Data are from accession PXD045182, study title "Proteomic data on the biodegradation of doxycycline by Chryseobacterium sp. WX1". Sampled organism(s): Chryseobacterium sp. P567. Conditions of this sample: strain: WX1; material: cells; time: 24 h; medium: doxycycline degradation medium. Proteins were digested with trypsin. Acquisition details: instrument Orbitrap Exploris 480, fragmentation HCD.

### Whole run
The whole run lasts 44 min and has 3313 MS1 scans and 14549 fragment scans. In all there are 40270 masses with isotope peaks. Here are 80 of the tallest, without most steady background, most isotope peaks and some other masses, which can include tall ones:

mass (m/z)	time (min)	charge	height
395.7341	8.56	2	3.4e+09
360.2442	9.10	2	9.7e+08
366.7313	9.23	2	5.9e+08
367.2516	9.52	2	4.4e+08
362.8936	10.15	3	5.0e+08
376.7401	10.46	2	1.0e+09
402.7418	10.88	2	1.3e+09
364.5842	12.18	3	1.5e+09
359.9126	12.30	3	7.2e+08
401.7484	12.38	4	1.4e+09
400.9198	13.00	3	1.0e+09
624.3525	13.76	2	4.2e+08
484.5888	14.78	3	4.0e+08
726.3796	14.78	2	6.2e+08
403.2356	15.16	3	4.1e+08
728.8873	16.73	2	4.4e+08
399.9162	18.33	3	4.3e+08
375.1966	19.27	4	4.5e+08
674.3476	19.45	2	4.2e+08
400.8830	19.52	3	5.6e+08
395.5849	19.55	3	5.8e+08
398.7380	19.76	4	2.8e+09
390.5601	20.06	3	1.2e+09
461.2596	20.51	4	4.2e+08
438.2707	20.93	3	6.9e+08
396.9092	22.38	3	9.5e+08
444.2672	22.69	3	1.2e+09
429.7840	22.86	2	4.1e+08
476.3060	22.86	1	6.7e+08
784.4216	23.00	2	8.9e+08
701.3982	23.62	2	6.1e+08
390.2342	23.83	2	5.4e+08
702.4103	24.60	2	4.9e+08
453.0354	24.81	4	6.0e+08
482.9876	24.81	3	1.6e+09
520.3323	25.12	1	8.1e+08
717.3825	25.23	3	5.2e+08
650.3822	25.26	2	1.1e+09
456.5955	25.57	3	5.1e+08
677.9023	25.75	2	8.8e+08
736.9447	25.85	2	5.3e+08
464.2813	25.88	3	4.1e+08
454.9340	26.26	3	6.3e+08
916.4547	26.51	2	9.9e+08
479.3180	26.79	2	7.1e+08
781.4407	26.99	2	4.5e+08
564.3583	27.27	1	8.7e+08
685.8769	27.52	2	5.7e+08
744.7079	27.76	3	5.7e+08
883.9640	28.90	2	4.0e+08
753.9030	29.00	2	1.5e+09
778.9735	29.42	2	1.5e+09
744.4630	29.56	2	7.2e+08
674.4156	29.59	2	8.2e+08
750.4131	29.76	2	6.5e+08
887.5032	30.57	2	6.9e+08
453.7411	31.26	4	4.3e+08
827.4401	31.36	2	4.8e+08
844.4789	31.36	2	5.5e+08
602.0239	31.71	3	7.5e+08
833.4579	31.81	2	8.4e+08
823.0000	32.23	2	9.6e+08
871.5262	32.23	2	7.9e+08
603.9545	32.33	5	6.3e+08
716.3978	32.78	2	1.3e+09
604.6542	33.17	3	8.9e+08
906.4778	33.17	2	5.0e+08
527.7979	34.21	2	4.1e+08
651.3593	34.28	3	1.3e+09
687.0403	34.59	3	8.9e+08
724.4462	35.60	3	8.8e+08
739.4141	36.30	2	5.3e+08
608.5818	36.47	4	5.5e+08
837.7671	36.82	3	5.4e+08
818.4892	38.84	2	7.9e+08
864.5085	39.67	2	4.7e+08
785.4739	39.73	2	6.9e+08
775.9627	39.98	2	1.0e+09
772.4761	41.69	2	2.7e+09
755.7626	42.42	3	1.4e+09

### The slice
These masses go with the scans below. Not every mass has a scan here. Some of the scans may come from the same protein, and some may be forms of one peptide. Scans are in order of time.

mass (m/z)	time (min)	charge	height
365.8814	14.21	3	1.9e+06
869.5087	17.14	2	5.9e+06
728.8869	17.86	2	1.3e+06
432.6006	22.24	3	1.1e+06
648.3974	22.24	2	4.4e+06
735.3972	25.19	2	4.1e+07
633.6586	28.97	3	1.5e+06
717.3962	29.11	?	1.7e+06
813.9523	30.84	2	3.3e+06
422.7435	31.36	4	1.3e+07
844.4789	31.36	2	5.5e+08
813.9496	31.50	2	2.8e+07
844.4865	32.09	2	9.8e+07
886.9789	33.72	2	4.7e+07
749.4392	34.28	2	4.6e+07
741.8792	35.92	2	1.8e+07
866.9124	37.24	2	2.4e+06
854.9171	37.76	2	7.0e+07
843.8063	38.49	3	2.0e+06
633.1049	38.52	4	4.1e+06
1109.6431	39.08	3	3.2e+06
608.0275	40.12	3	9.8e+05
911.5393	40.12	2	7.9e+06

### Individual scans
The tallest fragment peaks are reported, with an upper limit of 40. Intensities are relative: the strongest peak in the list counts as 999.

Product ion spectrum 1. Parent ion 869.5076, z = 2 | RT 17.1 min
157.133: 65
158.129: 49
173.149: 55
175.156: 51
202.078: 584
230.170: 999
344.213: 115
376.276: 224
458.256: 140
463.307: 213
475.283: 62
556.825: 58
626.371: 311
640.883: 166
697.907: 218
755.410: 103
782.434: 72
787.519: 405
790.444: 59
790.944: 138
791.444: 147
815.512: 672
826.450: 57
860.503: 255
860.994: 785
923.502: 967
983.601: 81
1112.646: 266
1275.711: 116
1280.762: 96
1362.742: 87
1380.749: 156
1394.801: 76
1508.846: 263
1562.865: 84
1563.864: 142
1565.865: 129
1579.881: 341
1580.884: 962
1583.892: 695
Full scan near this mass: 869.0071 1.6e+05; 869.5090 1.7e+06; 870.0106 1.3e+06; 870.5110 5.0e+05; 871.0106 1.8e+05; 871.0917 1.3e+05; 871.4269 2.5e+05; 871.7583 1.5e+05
Fragment assignments: 376.276 -> y(1) +K[+229.1629]; 463.307 -> y(2) +S; 626.371 -> y(3) +Y; 755.410 -> y(4) +E; 826.450 -> y(5) +A; 923.502 -> y(6) +P; 1280.762 -> y(7) +K[+229.1629]; 640.883 -> y(7)++; 1394.801 -> y(8) +N; 697.907 -> y(8)++; 344.213 -> b(1) +[+229.1629]-N; 458.256 -> b(2) +N; 815.512 -> b(3) +K[+229.1629]; 983.601 -> b(5) +PA; 1112.646 -> b(6) +E; 556.825 -> b(6)++; 1275.711 -> b(7) +Y; 1362.742 -> b(8) +S; 787.519 -> a(3); 860.503 -> p-H2O++; 860.994 -> p-NH3++; 230.170 -> intact tag
Interpretation: [+229.1629]-NNK[+229.1629]PAEYSK[+229.1629] - high
From: Dipeptidyl-peptidase (EU348_11795, A0A411DN70, Chryseobacterium indologenes)

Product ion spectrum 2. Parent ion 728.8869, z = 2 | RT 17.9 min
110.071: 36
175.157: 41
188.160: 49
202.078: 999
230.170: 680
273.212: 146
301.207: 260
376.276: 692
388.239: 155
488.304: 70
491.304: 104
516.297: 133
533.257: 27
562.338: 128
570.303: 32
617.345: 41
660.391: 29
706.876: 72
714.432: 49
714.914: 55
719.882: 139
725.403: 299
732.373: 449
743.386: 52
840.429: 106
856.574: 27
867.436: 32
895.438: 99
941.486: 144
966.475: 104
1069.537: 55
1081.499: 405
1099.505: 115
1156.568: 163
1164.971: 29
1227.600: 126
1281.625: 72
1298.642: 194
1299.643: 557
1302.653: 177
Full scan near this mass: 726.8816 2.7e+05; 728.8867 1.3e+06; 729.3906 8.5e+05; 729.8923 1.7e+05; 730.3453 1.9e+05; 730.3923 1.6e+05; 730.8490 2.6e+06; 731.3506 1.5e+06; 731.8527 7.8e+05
Fragment assignments: 376.276 -> y(1) +K[+229.1629]; 491.304 -> y(2) +N[+0.9840]; 562.338 -> y(3) +A; 725.403 -> y(4) +Y; 840.429 -> y(5) +D; 941.486 -> y(6) +T; 1069.537 -> y(7) +Q; 1156.568 -> y(8) +S; 301.207 -> b(1) +[+229.1629]-A; 388.239 -> b(2) +S; 516.297 -> b(3) +Q; 617.345 -> b(4) +T; 732.373 -> b(5) +D; 895.438 -> b(6) +Y; 966.475 -> b(7) +A; 1081.499 -> b(8) +N[+0.9840]; 273.212 -> a(1); 488.304 -> a(3); 867.436 -> a(6); 719.882 -> p-H2O++; 230.170 -> intact tag
Interpretation: [+229.1629]-ASQTDYAN[+0.9840]K[+229.1629] - high
From: a variant or close relative of inorganic diphosphatase (EU348_21660, A0A411DTH3, Chryseobacterium indologenes)

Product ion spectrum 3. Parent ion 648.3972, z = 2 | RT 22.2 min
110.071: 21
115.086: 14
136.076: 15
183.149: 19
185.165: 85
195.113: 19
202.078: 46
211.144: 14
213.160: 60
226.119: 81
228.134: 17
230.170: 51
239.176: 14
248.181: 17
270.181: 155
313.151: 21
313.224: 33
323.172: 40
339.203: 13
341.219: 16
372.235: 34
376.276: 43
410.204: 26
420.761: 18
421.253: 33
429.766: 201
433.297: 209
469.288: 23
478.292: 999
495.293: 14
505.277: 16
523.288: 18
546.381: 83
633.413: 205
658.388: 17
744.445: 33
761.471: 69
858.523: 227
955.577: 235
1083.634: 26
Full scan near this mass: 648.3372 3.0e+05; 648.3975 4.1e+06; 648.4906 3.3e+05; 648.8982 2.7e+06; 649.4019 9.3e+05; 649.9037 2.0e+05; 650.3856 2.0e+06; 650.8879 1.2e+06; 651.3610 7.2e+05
Fragment assignments: 376.276 -> y(1) +K[+229.1629]; 433.297 -> y(2) +G; 546.381 -> y(3) +I; 633.413 -> y(4) +S; 761.471 -> y(5) +Q; 858.523 -> y(6) +P; 429.766 -> y(6)++; 955.577 -> y(7) +P; 478.292 -> y(7)++; 1083.634 -> y(9) +GA; 213.160 -> b(2) +LV; 270.181 -> b(3) +G; 341.219 -> b(4) +A; 744.445 -> y(5)-NH3; 372.235 -> y(5)-H2O++; 420.761 -> y(6)-H2O++; 421.253 -> y(6)-NH3++; 469.288 -> y(7)-H2O++; 185.165 -> a(2); 313.224 -> a(4); 195.113 -> internal PP; 226.119 -> internal PQ; 228.134 -> internal VGA; 313.151 -> internal PQS; 323.172 -> internal PPQ; 410.204 -> internal PPQS; 523.288 -> internal PPQSI; 230.170 -> intact tag
Interpretation: LVGAPPQSIGK[+229.1629] - high
From: Dipeptidyl-peptidase (EU348_11795, A0A411DN70, Chryseobacterium indologenes)

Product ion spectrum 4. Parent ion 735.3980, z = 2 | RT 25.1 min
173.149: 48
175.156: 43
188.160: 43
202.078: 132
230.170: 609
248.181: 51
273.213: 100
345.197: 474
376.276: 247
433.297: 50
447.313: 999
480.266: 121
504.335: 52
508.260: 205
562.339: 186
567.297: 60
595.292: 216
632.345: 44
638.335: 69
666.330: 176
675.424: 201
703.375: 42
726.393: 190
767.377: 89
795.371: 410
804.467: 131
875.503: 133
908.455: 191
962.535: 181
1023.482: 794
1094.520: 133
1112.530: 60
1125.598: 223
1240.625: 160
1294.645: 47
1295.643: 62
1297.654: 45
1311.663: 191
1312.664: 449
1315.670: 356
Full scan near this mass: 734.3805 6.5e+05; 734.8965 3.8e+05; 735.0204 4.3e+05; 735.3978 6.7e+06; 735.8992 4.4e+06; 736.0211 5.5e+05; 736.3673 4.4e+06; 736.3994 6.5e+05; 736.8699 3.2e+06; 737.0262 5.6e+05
Fragment assignments: 376.276 -> y(1) +K[+229.1629]; 447.313 -> y(2) +A; 562.339 -> y(3) +D; 675.424 -> y(4) +L; 804.467 -> y(5) +E; 875.503 -> y(6) +A; 962.535 -> y(7) +S; 1125.598 -> y(8) +Y; 345.197 -> b(1) +[+229.1629]-D; 508.260 -> b(2) +Y; 595.292 -> b(3) +S; 666.330 -> b(4) +A; 795.371 -> b(5) +E; 908.455 -> b(6) +L; 1023.482 -> b(7) +D; 1094.520 -> b(8) +A; 480.266 -> a(2); 567.297 -> a(3); 638.335 -> a(4); 767.377 -> a(5); 726.393 -> p-H2O++; 230.170 -> intact tag
Interpretation: [+229.1629]-DYSAELDAK[+229.1629] - high
From: Dipeptidyl-peptidase (EU348_11795, A0A411DN70, Chryseobacterium indologenes)

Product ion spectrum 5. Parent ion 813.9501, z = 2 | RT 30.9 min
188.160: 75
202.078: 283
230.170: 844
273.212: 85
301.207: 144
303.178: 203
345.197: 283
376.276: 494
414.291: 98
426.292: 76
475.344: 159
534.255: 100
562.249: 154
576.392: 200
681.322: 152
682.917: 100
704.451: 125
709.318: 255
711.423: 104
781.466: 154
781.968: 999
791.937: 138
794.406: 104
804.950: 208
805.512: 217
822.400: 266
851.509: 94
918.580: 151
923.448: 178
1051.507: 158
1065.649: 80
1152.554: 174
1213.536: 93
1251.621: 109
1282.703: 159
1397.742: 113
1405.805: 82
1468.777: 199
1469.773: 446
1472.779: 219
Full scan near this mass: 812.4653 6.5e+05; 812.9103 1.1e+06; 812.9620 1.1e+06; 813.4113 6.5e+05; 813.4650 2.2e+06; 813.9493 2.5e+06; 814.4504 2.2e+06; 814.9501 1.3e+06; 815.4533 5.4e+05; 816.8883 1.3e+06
Fragment assignments: 376.276 -> y(1) +K[+229.1629]; 475.344 -> y(2) +V; 576.392 -> y(3) +T; 704.451 -> y(4) +Q; 918.580 -> y(6) +LT; 1065.649 -> y(7) +F; 1282.703 -> y(9) +GC[+57.0215]; 345.197 -> b(1) +[+229.1629]-N[+0.9840]; 562.249 -> b(3) +GC[+57.0215]; 709.318 -> b(4) +F; 822.400 -> b(5) +L; 923.448 -> b(6) +T; 1051.507 -> b(7) +Q; 1152.554 -> b(8) +T; 1251.621 -> b(9) +V; 534.255 -> a(3); 681.322 -> a(4); 794.406 -> a(5); 804.950 -> p-H2O++; 230.170 -> intact tag
Interpretation: [+229.1629]-N[+0.9840]GC[+57.0215]FLTQTVK[+229.1629] - high
From: Gliding motility-associated C-terminal domain-containing protein (EU348_01685, A0A411DHS2, Chryseobacterium indologenes)

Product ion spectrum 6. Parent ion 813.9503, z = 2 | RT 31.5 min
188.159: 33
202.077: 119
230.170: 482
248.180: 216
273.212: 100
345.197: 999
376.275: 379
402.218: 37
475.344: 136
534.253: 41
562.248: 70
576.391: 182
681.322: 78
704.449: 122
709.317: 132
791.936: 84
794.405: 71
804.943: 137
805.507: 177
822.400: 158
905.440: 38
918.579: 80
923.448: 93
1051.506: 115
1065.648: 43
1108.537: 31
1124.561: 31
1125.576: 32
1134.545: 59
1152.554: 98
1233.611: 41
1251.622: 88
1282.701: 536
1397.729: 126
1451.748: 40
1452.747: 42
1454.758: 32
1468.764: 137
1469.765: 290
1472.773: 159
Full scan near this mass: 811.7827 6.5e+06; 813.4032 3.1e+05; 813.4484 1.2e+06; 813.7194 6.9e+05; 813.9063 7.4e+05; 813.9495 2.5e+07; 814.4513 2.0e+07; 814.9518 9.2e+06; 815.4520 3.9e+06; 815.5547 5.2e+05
Same precursor as scan 5. The peaks in common include that scan's b(9), y(1), y(2), y(3), y(4), y(6), y(7) and y(9).
Fragment assignments: 376.275 -> y(1) +K[+229.1629]; 475.344 -> y(2) +V; 576.391 -> y(3) +T; 704.449 -> y(4) +Q; 918.579 -> y(6) +LT; 1065.648 -> y(7) +F; 1282.701 -> y(9) +GC[+57.0215]; 345.197 -> b(1) +[+229.1629]-N[+0.9840]; 402.218 -> b(2) +G; 562.248 -> b(3) +C[+57.0215]; 709.317 -> b(4) +F; 822.400 -> b(5) +L; 923.448 -> b(6) +T; 1051.506 -> b(7) +Q; 1152.554 -> b(8) +T; 1251.622 -> b(9) +V; 905.440 -> b(6)-H2O; 1134.545 -> b(8)-H2O; 1233.611 -> b(9)-H2O; 534.253 -> a(3); 681.322 -> a(4); 794.405 -> a(5); 1124.561 -> a(8); 804.943 -> p-H2O++; 230.170 -> intact tag
Interpretation: [+229.1629]-N[+0.9840]GC[+57.0215]FLTQTVK[+229.1629] - high
From: Gliding motility-associated C-terminal domain-containing protein (EU348_01685, A0A411DHS2, Chryseobacterium indologenes)

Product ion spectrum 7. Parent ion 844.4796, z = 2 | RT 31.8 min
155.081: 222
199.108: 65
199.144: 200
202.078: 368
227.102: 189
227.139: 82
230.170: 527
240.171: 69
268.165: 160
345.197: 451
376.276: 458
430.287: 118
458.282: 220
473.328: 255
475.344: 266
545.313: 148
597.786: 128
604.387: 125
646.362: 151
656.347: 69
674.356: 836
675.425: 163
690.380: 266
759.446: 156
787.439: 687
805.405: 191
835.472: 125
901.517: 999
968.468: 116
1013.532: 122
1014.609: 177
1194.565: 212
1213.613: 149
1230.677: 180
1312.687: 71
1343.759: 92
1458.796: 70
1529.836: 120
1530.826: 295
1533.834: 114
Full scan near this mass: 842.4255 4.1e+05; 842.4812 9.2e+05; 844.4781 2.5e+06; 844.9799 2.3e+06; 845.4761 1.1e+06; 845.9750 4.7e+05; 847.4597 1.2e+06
Fragment assignments: 376.276 -> y(1) +K[+229.1629]; 475.344 -> y(2) +V; 604.387 -> y(3) +E; 675.425 -> y(4) +A; 901.517 -> y(6) +PE; 1014.609 -> y(7) +L; 1230.677 -> y(9) +SE; 1343.759 -> y(10) +I; 345.197 -> b(1) +[+229.1629]-D; 458.282 -> b(2) +I; 545.313 -> b(3) +S; 674.356 -> b(4) +E; 787.439 -> b(5) +L; 1013.532 -> b(7) +PE; 1213.613 -> b(9) +AE; 1312.687 -> b(10) +V; 656.347 -> b(4)-H2O; 430.287 -> a(2); 646.362 -> a(4); 759.446 -> a(5); 835.472 -> p-H2O++; 199.108 -> internal PE-CO; 227.102 -> internal PE; 230.170 -> intact tag
Interpretation: [+229.1629]-DISELPEAEVK[+229.1629] - high
From: inorganic diphosphatase (EU348_21660, A0A411DTH3, Chryseobacterium indologenes)

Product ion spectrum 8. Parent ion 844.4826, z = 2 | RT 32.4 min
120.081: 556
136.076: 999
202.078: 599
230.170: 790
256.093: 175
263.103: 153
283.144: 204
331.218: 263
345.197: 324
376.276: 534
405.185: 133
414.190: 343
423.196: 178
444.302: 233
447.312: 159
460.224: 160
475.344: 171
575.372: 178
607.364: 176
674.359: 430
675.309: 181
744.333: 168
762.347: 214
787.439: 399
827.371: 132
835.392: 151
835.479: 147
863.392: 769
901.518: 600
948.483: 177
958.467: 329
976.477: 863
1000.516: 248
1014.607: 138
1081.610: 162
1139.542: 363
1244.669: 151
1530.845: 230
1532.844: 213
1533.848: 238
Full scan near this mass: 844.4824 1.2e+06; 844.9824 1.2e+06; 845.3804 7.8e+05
The same precursor as scan 7. The peaks in common include that scan's b(1), b(4), b(5), y(1), y(2), y(6) and y(7).
Fragment assignments: 376.276 -> y(1) +K[+229.1629]; 475.344 -> y(2) +V; 901.518 -> y(6); 1014.607 -> y(7) +L; 345.197 -> b(1) +[+229.1629]-D; 674.359 -> b(4) +ISE; 787.439 -> b(5) +L; 835.479 -> p-H2O++; 230.170 -> intact tag
Interpretation: [+229.1629]-DISELPEAEVK[+229.1629] - high
From: inorganic diphosphatase (EU348_21660, A0A411DTH3, Chryseobacterium indologenes)

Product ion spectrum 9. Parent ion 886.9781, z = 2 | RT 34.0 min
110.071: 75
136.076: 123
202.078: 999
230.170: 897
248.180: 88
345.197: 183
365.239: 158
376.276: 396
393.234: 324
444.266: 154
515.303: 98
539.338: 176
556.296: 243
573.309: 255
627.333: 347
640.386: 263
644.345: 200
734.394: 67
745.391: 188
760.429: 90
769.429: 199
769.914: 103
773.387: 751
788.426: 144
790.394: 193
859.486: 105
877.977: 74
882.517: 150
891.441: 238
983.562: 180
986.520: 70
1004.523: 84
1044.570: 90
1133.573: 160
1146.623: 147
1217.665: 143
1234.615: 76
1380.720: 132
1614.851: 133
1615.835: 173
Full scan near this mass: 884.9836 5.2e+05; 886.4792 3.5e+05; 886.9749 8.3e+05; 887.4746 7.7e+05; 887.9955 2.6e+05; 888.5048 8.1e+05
Fragment assignments: 376.276 -> y(1) +K[+229.1629]; 539.338 -> y(2) +Y; 640.386 -> y(3) +T; 769.429 -> y(4) +E; 882.517 -> y(5) +I; 983.562 -> y(6) +T; 1146.623 -> y(7) +Y; 1217.665 -> y(8) +A; 1380.720 -> y(9) +Y; 393.234 -> b(1) +[+229.1629]-Y; 556.296 -> b(2) +Y; 627.333 -> b(3) +A; 790.394 -> b(4) +Y; 891.441 -> b(5) +T; 1004.523 -> b(6) +I; 1133.573 -> b(7) +E; 1234.615 -> b(8) +T; 986.520 -> b(6)-H2O; 365.239 -> a(1); 877.977 -> p-H2O++; 136.076 -> immonium Y; 230.170 -> intact tag
Interpretation: [+229.1629]-YYAYTIETYK[+229.1629] - high
From: Dipeptidyl-peptidase (EU348_11795, A0A411DN70, Chryseobacterium indologenes)

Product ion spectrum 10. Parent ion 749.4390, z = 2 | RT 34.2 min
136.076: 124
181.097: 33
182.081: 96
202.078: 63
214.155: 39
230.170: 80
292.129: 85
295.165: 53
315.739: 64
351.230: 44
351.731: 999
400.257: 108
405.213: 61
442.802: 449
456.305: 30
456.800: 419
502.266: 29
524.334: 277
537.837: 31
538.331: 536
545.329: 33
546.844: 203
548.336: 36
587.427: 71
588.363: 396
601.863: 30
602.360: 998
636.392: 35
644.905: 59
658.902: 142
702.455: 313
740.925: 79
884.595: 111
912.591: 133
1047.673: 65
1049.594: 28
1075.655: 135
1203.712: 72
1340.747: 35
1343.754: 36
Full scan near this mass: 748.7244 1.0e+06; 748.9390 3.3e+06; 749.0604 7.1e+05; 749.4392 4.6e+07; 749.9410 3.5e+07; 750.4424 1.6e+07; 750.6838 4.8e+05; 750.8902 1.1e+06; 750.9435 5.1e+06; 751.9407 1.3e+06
Fragment assignments: 182.081 -> y(1) +Y; 295.165 -> y(2) +L; 587.427 -> b(1) +[+229.1629]-K[+229.1629]; 702.455 -> b(2) +D; 912.591 -> b(4) +PI; 456.800 -> b(4)++; 1075.655 -> b(5) +Y; 538.331 -> b(5)++; 1203.712 -> b(6) +Q; 602.360 -> b(6)++; 658.902 -> b(7)++ +L; 405.213 -> y(3)-H2O; 884.595 -> a(4); 740.925 -> p-NH3++; 292.129 -> internal YQ; 502.266 -> internal PIYQ; 136.076 -> immonium Y; 230.170 -> intact tag
Interpretation: [+229.1629]-K[+229.1629]DPIYQLY - high
From: Dipeptidyl-peptidase (EU348_11795, A0A411DN70, Chryseobacterium indologenes)

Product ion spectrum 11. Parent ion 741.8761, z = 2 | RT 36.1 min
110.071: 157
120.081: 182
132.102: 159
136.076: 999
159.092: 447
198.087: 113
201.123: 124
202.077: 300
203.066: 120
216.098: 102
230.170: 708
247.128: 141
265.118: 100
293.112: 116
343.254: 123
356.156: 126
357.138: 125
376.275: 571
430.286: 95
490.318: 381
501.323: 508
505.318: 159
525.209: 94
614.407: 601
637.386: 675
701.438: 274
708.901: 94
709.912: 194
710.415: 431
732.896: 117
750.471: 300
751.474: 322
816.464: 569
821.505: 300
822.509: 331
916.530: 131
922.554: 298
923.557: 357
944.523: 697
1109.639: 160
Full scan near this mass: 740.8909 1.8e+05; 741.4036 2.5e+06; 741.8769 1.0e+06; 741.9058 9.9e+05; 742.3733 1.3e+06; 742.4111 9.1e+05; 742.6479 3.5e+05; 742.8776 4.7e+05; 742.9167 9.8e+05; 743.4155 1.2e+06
Fragment assignments: 132.102 -> y(1) +I; 247.128 -> y(2) +D; 343.254 -> b(1) +[+229.1629]-L; 430.286 -> b(2) +S; 501.323 -> b(3) +A; 614.407 -> b(4) +I; 701.438 -> b(5) +S; 816.464 -> b(6) +D; 944.523 -> b(7) +Q; 916.530 -> a(7); 136.076 -> immonium Y; 230.170 -> intact tag
Interpretation: [+229.1629]-LSAISDQYEDI - high
From: MerR family transcriptional regulator (EU348_04160, A0A411DJ39, Chryseobacterium indologenes)

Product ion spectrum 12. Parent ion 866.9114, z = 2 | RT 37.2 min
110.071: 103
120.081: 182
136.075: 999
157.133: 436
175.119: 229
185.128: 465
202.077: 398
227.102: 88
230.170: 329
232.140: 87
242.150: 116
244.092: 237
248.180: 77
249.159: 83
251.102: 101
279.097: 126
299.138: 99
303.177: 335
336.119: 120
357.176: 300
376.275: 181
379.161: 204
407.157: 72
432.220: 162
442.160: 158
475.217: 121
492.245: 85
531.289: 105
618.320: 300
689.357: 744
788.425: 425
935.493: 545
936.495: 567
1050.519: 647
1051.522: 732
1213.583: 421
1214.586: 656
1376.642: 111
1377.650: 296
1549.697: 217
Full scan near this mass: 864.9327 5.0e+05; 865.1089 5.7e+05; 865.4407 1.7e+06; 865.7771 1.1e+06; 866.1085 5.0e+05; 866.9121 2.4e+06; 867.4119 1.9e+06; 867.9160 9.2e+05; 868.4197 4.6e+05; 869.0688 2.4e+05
Fragment assignments: 175.119 -> y(1) +R; 232.140 -> y(2) +G; 303.177 -> y(3) +A; 432.220 -> y(4) +E; 531.289 -> y(5) +V; 618.320 -> y(6) +S; 689.357 -> y(7) +A; 788.425 -> y(8) +V; 935.493 -> y(9) +F; 1050.519 -> y(10) +D; 1213.583 -> y(11) +Y; 1376.642 -> y(12) +Y; 185.128 -> b(2) +LA; 242.150 -> b(3) +G; 357.176 -> b(4) +D; 157.133 -> a(2); 244.092 -> internal AGD; 251.102 -> internal DY-CO; 279.097 -> internal DY; 336.119 -> internal GDY; 407.157 -> internal AGDY; 442.160 -> internal DYY; 120.081 -> immonium F; 136.075 -> immonium Y; 936.495 -> y(9) isotope; 1051.522 -> y(10) isotope
Interpretation: LAGDYYDFVASVEAGR - high
From: Dipeptidyl-peptidase (EU348_11795, A0A411DN70, Chryseobacterium indologenes)

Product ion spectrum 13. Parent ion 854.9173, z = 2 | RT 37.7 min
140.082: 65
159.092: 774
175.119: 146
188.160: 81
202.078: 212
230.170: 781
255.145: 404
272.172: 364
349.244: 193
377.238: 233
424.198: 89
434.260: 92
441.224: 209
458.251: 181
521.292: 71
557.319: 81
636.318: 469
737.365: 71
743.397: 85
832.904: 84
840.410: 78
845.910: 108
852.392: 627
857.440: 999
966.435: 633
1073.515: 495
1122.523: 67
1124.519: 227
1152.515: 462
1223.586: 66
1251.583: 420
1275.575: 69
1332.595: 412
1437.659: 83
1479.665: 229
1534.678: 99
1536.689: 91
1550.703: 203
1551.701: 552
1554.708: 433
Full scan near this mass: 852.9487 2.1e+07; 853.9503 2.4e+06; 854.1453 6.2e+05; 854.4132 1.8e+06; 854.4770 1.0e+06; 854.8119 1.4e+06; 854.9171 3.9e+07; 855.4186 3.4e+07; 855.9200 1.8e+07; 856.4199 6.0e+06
Fragment assignments: 175.119 -> y(1) +R; 272.172 -> y(2) +P; 458.251 -> y(3) +W; 557.319 -> y(4) +V; 743.397 -> y(5) +W; 857.440 -> y(6) +N; 1073.515 -> y(8) +TD; 1275.575 -> y(10) +SD; 1332.595 -> y(11) +G; 377.238 -> b(1) +[+229.1629]-F; 434.260 -> b(2) +G; 521.292 -> b(3) +S; 636.318 -> b(4) +D; 737.365 -> b(5) +T; 852.392 -> b(6) +D; 966.435 -> b(7) +N; 1152.515 -> b(8) +W; 1251.583 -> b(9) +V; 1437.659 -> b(10) +W; 255.145 -> y(2)-NH3; 441.224 -> y(3)-NH3; 840.410 -> y(6)-NH3; 349.244 -> a(1); 1124.519 -> a(8); 1223.586 -> a(9); 845.910 -> p-H2O++; 159.092 -> immonium W; 230.170 -> intact tag
Interpretation: [+229.1629]-FGSDTDNWVWPR - high
From: Dipeptidyl-peptidase (EU348_11795, A0A411DN70, Chryseobacterium indologenes)

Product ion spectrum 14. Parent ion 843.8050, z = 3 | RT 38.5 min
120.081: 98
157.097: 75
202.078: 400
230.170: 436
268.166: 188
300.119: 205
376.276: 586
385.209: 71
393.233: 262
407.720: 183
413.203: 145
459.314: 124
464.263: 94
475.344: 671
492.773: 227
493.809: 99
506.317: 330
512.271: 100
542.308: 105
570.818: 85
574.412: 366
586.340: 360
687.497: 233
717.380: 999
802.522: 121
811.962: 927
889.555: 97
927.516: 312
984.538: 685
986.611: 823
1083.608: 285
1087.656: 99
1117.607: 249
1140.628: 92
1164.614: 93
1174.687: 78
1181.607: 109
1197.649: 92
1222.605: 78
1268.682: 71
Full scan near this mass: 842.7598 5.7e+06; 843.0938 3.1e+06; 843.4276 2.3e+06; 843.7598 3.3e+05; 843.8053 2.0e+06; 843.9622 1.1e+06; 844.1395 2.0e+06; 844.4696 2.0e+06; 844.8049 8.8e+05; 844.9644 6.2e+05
Fragment assignments: 376.276 -> y(1) +K[+229.1629]; 475.344 -> y(2) +V; 574.412 -> y(3) +V; 687.497 -> y(4) +L; 802.522 -> y(5) +D; 889.555 -> y(6) +S; 986.611 -> y(7) +P; 493.809 -> y(7)++; 1087.656 -> y(8) +T; 1174.687 -> y(9) +S; 586.340 -> b(3) +[+229.1629]-INE; 717.380 -> b(4) +M; 927.516 -> b(6) +PL; 984.538 -> b(7) +G; 1083.608 -> b(8) +V; 1140.628 -> b(9) +G; 1197.649 -> b(10) +G; 1268.682 -> b(11) +A; 157.097 -> internal GV; 268.166 -> internal PLG; 300.119 -> internal PSD; 413.203 -> internal PSDL; 512.271 -> internal PSDLV; 230.170 -> intact tag
Interpretation: [+229.1629]-INEMPLGVGGASSTPSDLVVK[+229.1629] - high
From: Gliding motility-associated C-terminal domain-containing protein (EU348_01685, A0A411DHS2, Chryseobacterium indologenes)

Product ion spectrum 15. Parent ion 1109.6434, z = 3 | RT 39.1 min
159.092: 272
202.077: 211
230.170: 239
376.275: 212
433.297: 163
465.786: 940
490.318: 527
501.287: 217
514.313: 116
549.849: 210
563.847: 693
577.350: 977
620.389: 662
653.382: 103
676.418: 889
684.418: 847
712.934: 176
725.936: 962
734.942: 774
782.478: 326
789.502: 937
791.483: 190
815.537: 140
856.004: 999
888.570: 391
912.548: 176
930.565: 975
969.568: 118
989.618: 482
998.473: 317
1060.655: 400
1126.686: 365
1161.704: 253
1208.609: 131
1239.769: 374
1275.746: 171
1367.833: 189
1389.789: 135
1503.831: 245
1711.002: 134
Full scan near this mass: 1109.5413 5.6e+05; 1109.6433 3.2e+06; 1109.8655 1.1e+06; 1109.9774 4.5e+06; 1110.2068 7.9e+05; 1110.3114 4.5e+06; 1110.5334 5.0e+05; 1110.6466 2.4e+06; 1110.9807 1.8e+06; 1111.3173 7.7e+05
Fragment assignments: 376.275 -> y(1) +K[+229.1629]; 433.297 -> y(2) +G; 490.318 -> y(3) +G; 577.350 -> y(4) +S; 676.418 -> y(5) +V; 789.502 -> y(6) +I; 888.570 -> y(7) +V; 989.618 -> y(8) +T; 1060.655 -> y(9) +A; 1161.704 -> y(10) +T; 1275.746 -> y(11) +N; 1389.789 -> y(12) +N; 1503.831 -> y(13) +N; 815.537 -> b(3) +[+229.1629]-K[+229.1629]VE; 930.565 -> b(4) +D; 465.786 -> b(4)++; 514.313 -> b(5)++ +P; 1126.686 -> b(6) +V; 563.847 -> b(6)++; 1239.769 -> b(7) +I; 620.389 -> b(7)++; 1367.833 -> b(8) +Q; 684.418 -> b(8)++; 734.942 -> b(9)++ +T; 791.483 -> b(10)++ +I; 1711.002 -> b(11) +E; 856.004 -> b(11)++; 912.548 -> b(12)++ +I; 969.568 -> b(13)++ +N; 725.936 -> b(9)-H2O++; 782.478 -> b(10)-H2O++; 230.170 -> intact tag
Interpretation: [+229.1629]-K[+229.1629]VEDPVIQTIEINNNTATVIVSGGK[+229.1629] - high
From: Gliding motility-associated C-terminal domain-containing protein (EU348_01685, A0A411DHS2, Chryseobacterium indologenes)

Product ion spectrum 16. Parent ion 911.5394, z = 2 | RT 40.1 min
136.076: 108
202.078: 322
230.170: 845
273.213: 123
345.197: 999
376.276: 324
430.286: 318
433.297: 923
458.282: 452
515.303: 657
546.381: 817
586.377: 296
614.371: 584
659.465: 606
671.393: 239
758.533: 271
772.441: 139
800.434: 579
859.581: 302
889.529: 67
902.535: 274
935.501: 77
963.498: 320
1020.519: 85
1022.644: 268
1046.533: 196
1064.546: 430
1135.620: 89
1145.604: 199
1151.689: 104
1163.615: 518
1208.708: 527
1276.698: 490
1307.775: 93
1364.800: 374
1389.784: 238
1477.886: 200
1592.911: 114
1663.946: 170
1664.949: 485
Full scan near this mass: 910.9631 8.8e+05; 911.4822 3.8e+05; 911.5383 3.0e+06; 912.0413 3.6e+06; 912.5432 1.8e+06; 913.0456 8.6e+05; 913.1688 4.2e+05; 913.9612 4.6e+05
Fragment assignments: 376.276 -> y(1) +K[+229.1629]; 433.297 -> y(2) +G; 546.381 -> y(3) +L; 659.465 -> y(4) +I; 758.533 -> y(5) +V; 859.581 -> y(6) +T; 1022.644 -> y(7) +Y; 1151.689 -> y(8) +E; 1208.708 -> y(9) +G; 1307.775 -> y(10) +V; 1364.800 -> y(11) +G; 1477.886 -> y(12) +I; 345.197 -> b(1) +[+229.1629]-D; 458.282 -> b(2) +I; 515.303 -> b(3) +G; 614.371 -> b(4) +V; 671.393 -> b(5) +G; 800.434 -> b(6) +E; 963.498 -> b(7) +Y; 1064.546 -> b(8) +T; 1163.615 -> b(9) +V; 1276.698 -> b(10) +I; 1389.784 -> b(11) +L; 1046.533 -> b(8)-H2O; 1145.604 -> b(9)-H2O; 586.377 -> a(4); 772.441 -> a(6); 935.501 -> a(7); 1135.620 -> a(9); 902.535 -> p-H2O++; 136.076 -> immonium Y; 230.170 -> intact tag
Interpretation: [+229.1629]-DIGVGEYTVILGK[+229.1629] - high
From: Gliding motility-associated C-terminal domain-containing protein (EU348_01685, A0A411DHS2, Chryseobacterium indologenes)

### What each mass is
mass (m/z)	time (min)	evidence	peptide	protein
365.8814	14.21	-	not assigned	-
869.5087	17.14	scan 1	[+229.1629]-NNK[+229.1629]PAEYSK[+229.1629]	Dipeptidyl-peptidase (A0A411DN70)
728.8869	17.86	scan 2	[+229.1629]-ASQTDYAN[+0.9840]K[+229.1629]	a variant or close relative of inorganic diphosphatase (A0A411DTH3)
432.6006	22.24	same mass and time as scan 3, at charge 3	LVGAPPQSIGK[+229.1629]	Dipeptidyl-peptidase (A0A411DN70)
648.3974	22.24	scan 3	LVGAPPQSIGK[+229.1629]	Dipeptidyl-peptidase (A0A411DN70)
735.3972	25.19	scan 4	[+229.1629]-DYSAELDAK[+229.1629]	Dipeptidyl-peptidase (A0A411DN70)
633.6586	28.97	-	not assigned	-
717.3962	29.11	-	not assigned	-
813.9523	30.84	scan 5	[+229.1629]-N[+0.9840]GC[+57.0215]FLTQTVK[+229.1629]	Gliding motility-associated C-terminal domain-containing protein (A0A411DHS2)
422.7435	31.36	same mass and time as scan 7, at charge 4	[+229.1629]-DISELPEAEVK[+229.1629]	inorganic diphosphatase (A0A411DTH3)
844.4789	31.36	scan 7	[+229.1629]-DISELPEAEVK[+229.1629]	inorganic diphosphatase (A0A411DTH3)
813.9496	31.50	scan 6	[+229.1629]-N[+0.9840]GC[+57.0215]FLTQTVK[+229.1629]	Gliding motility-associated C-terminal domain-containing protein (A0A411DHS2)
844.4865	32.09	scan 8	[+229.1629]-DISELPEAEVK[+229.1629]	inorganic diphosphatase (A0A411DTH3)
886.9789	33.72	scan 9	[+229.1629]-YYAYTIETYK[+229.1629]	Dipeptidyl-peptidase (A0A411DN70)
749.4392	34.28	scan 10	[+229.1629]-K[+229.1629]DPIYQLY	Dipeptidyl-peptidase (A0A411DN70)
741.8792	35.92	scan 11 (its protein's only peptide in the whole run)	[+229.1629]-LSAISDQYEDI	MerR family transcriptional regulator (A0A411DJ39) (rests on one peptide)
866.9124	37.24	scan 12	LAGDYYDFVASVEAGR	Dipeptidyl-peptidase (A0A411DN70)
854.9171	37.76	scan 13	[+229.1629]-FGSDTDNWVWPR	Dipeptidyl-peptidase (A0A411DN70)
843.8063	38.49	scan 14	[+229.1629]-INEMPLGVGGASSTPSDLVVK[+229.1629]	Gliding motility-associated C-terminal domain-containing protein (A0A411DHS2)
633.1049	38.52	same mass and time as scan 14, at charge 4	[+229.1629]-INEMPLGVGGASSTPSDLVVK[+229.1629]	Gliding motility-associated C-terminal domain-containing protein (A0A411DHS2)
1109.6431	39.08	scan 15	[+229.1629]-K[+229.1629]VEDPVIQTIEINNNTATVIVSGGK[+229.1629]	Gliding motility-associated C-terminal domain-containing protein (A0A411DHS2)
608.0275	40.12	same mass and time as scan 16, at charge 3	[+229.1629]-DIGVGEYTVILGK[+229.1629]	Gliding motility-associated C-terminal domain-containing protein (A0A411DHS2)
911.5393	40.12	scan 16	[+229.1629]-DIGVGEYTVILGK[+229.1629]	Gliding motility-associated C-terminal domain-containing protein (A0A411DHS2)

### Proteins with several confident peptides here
- Scans 1, 3, 4, 9, 10, 12 and 13: 7 peptides of Dipeptidyl-peptidase (EU348_11795, A0A411DN70, Chryseobacterium indologenes). These scans cover residues 179-188, 192-214, 229-237, 395-410, 429-437 and 512-519 of its 712 residues.
- Scans 2, 7 and 8: 2 peptides of inorganic diphosphatase (EU348_21660, A0A411DTH3, Chryseobacterium indologenes) or of its close relatives.
- Scans 5, 6, 14, 15 and 16: 4 peptides of Gliding motility-associated C-terminal domain-containing protein (EU348_01685, A0A411DHS2, Chryseobacterium indologenes). These scans cover residues 367-387, 754-776 and 779-803 of its 943 residues.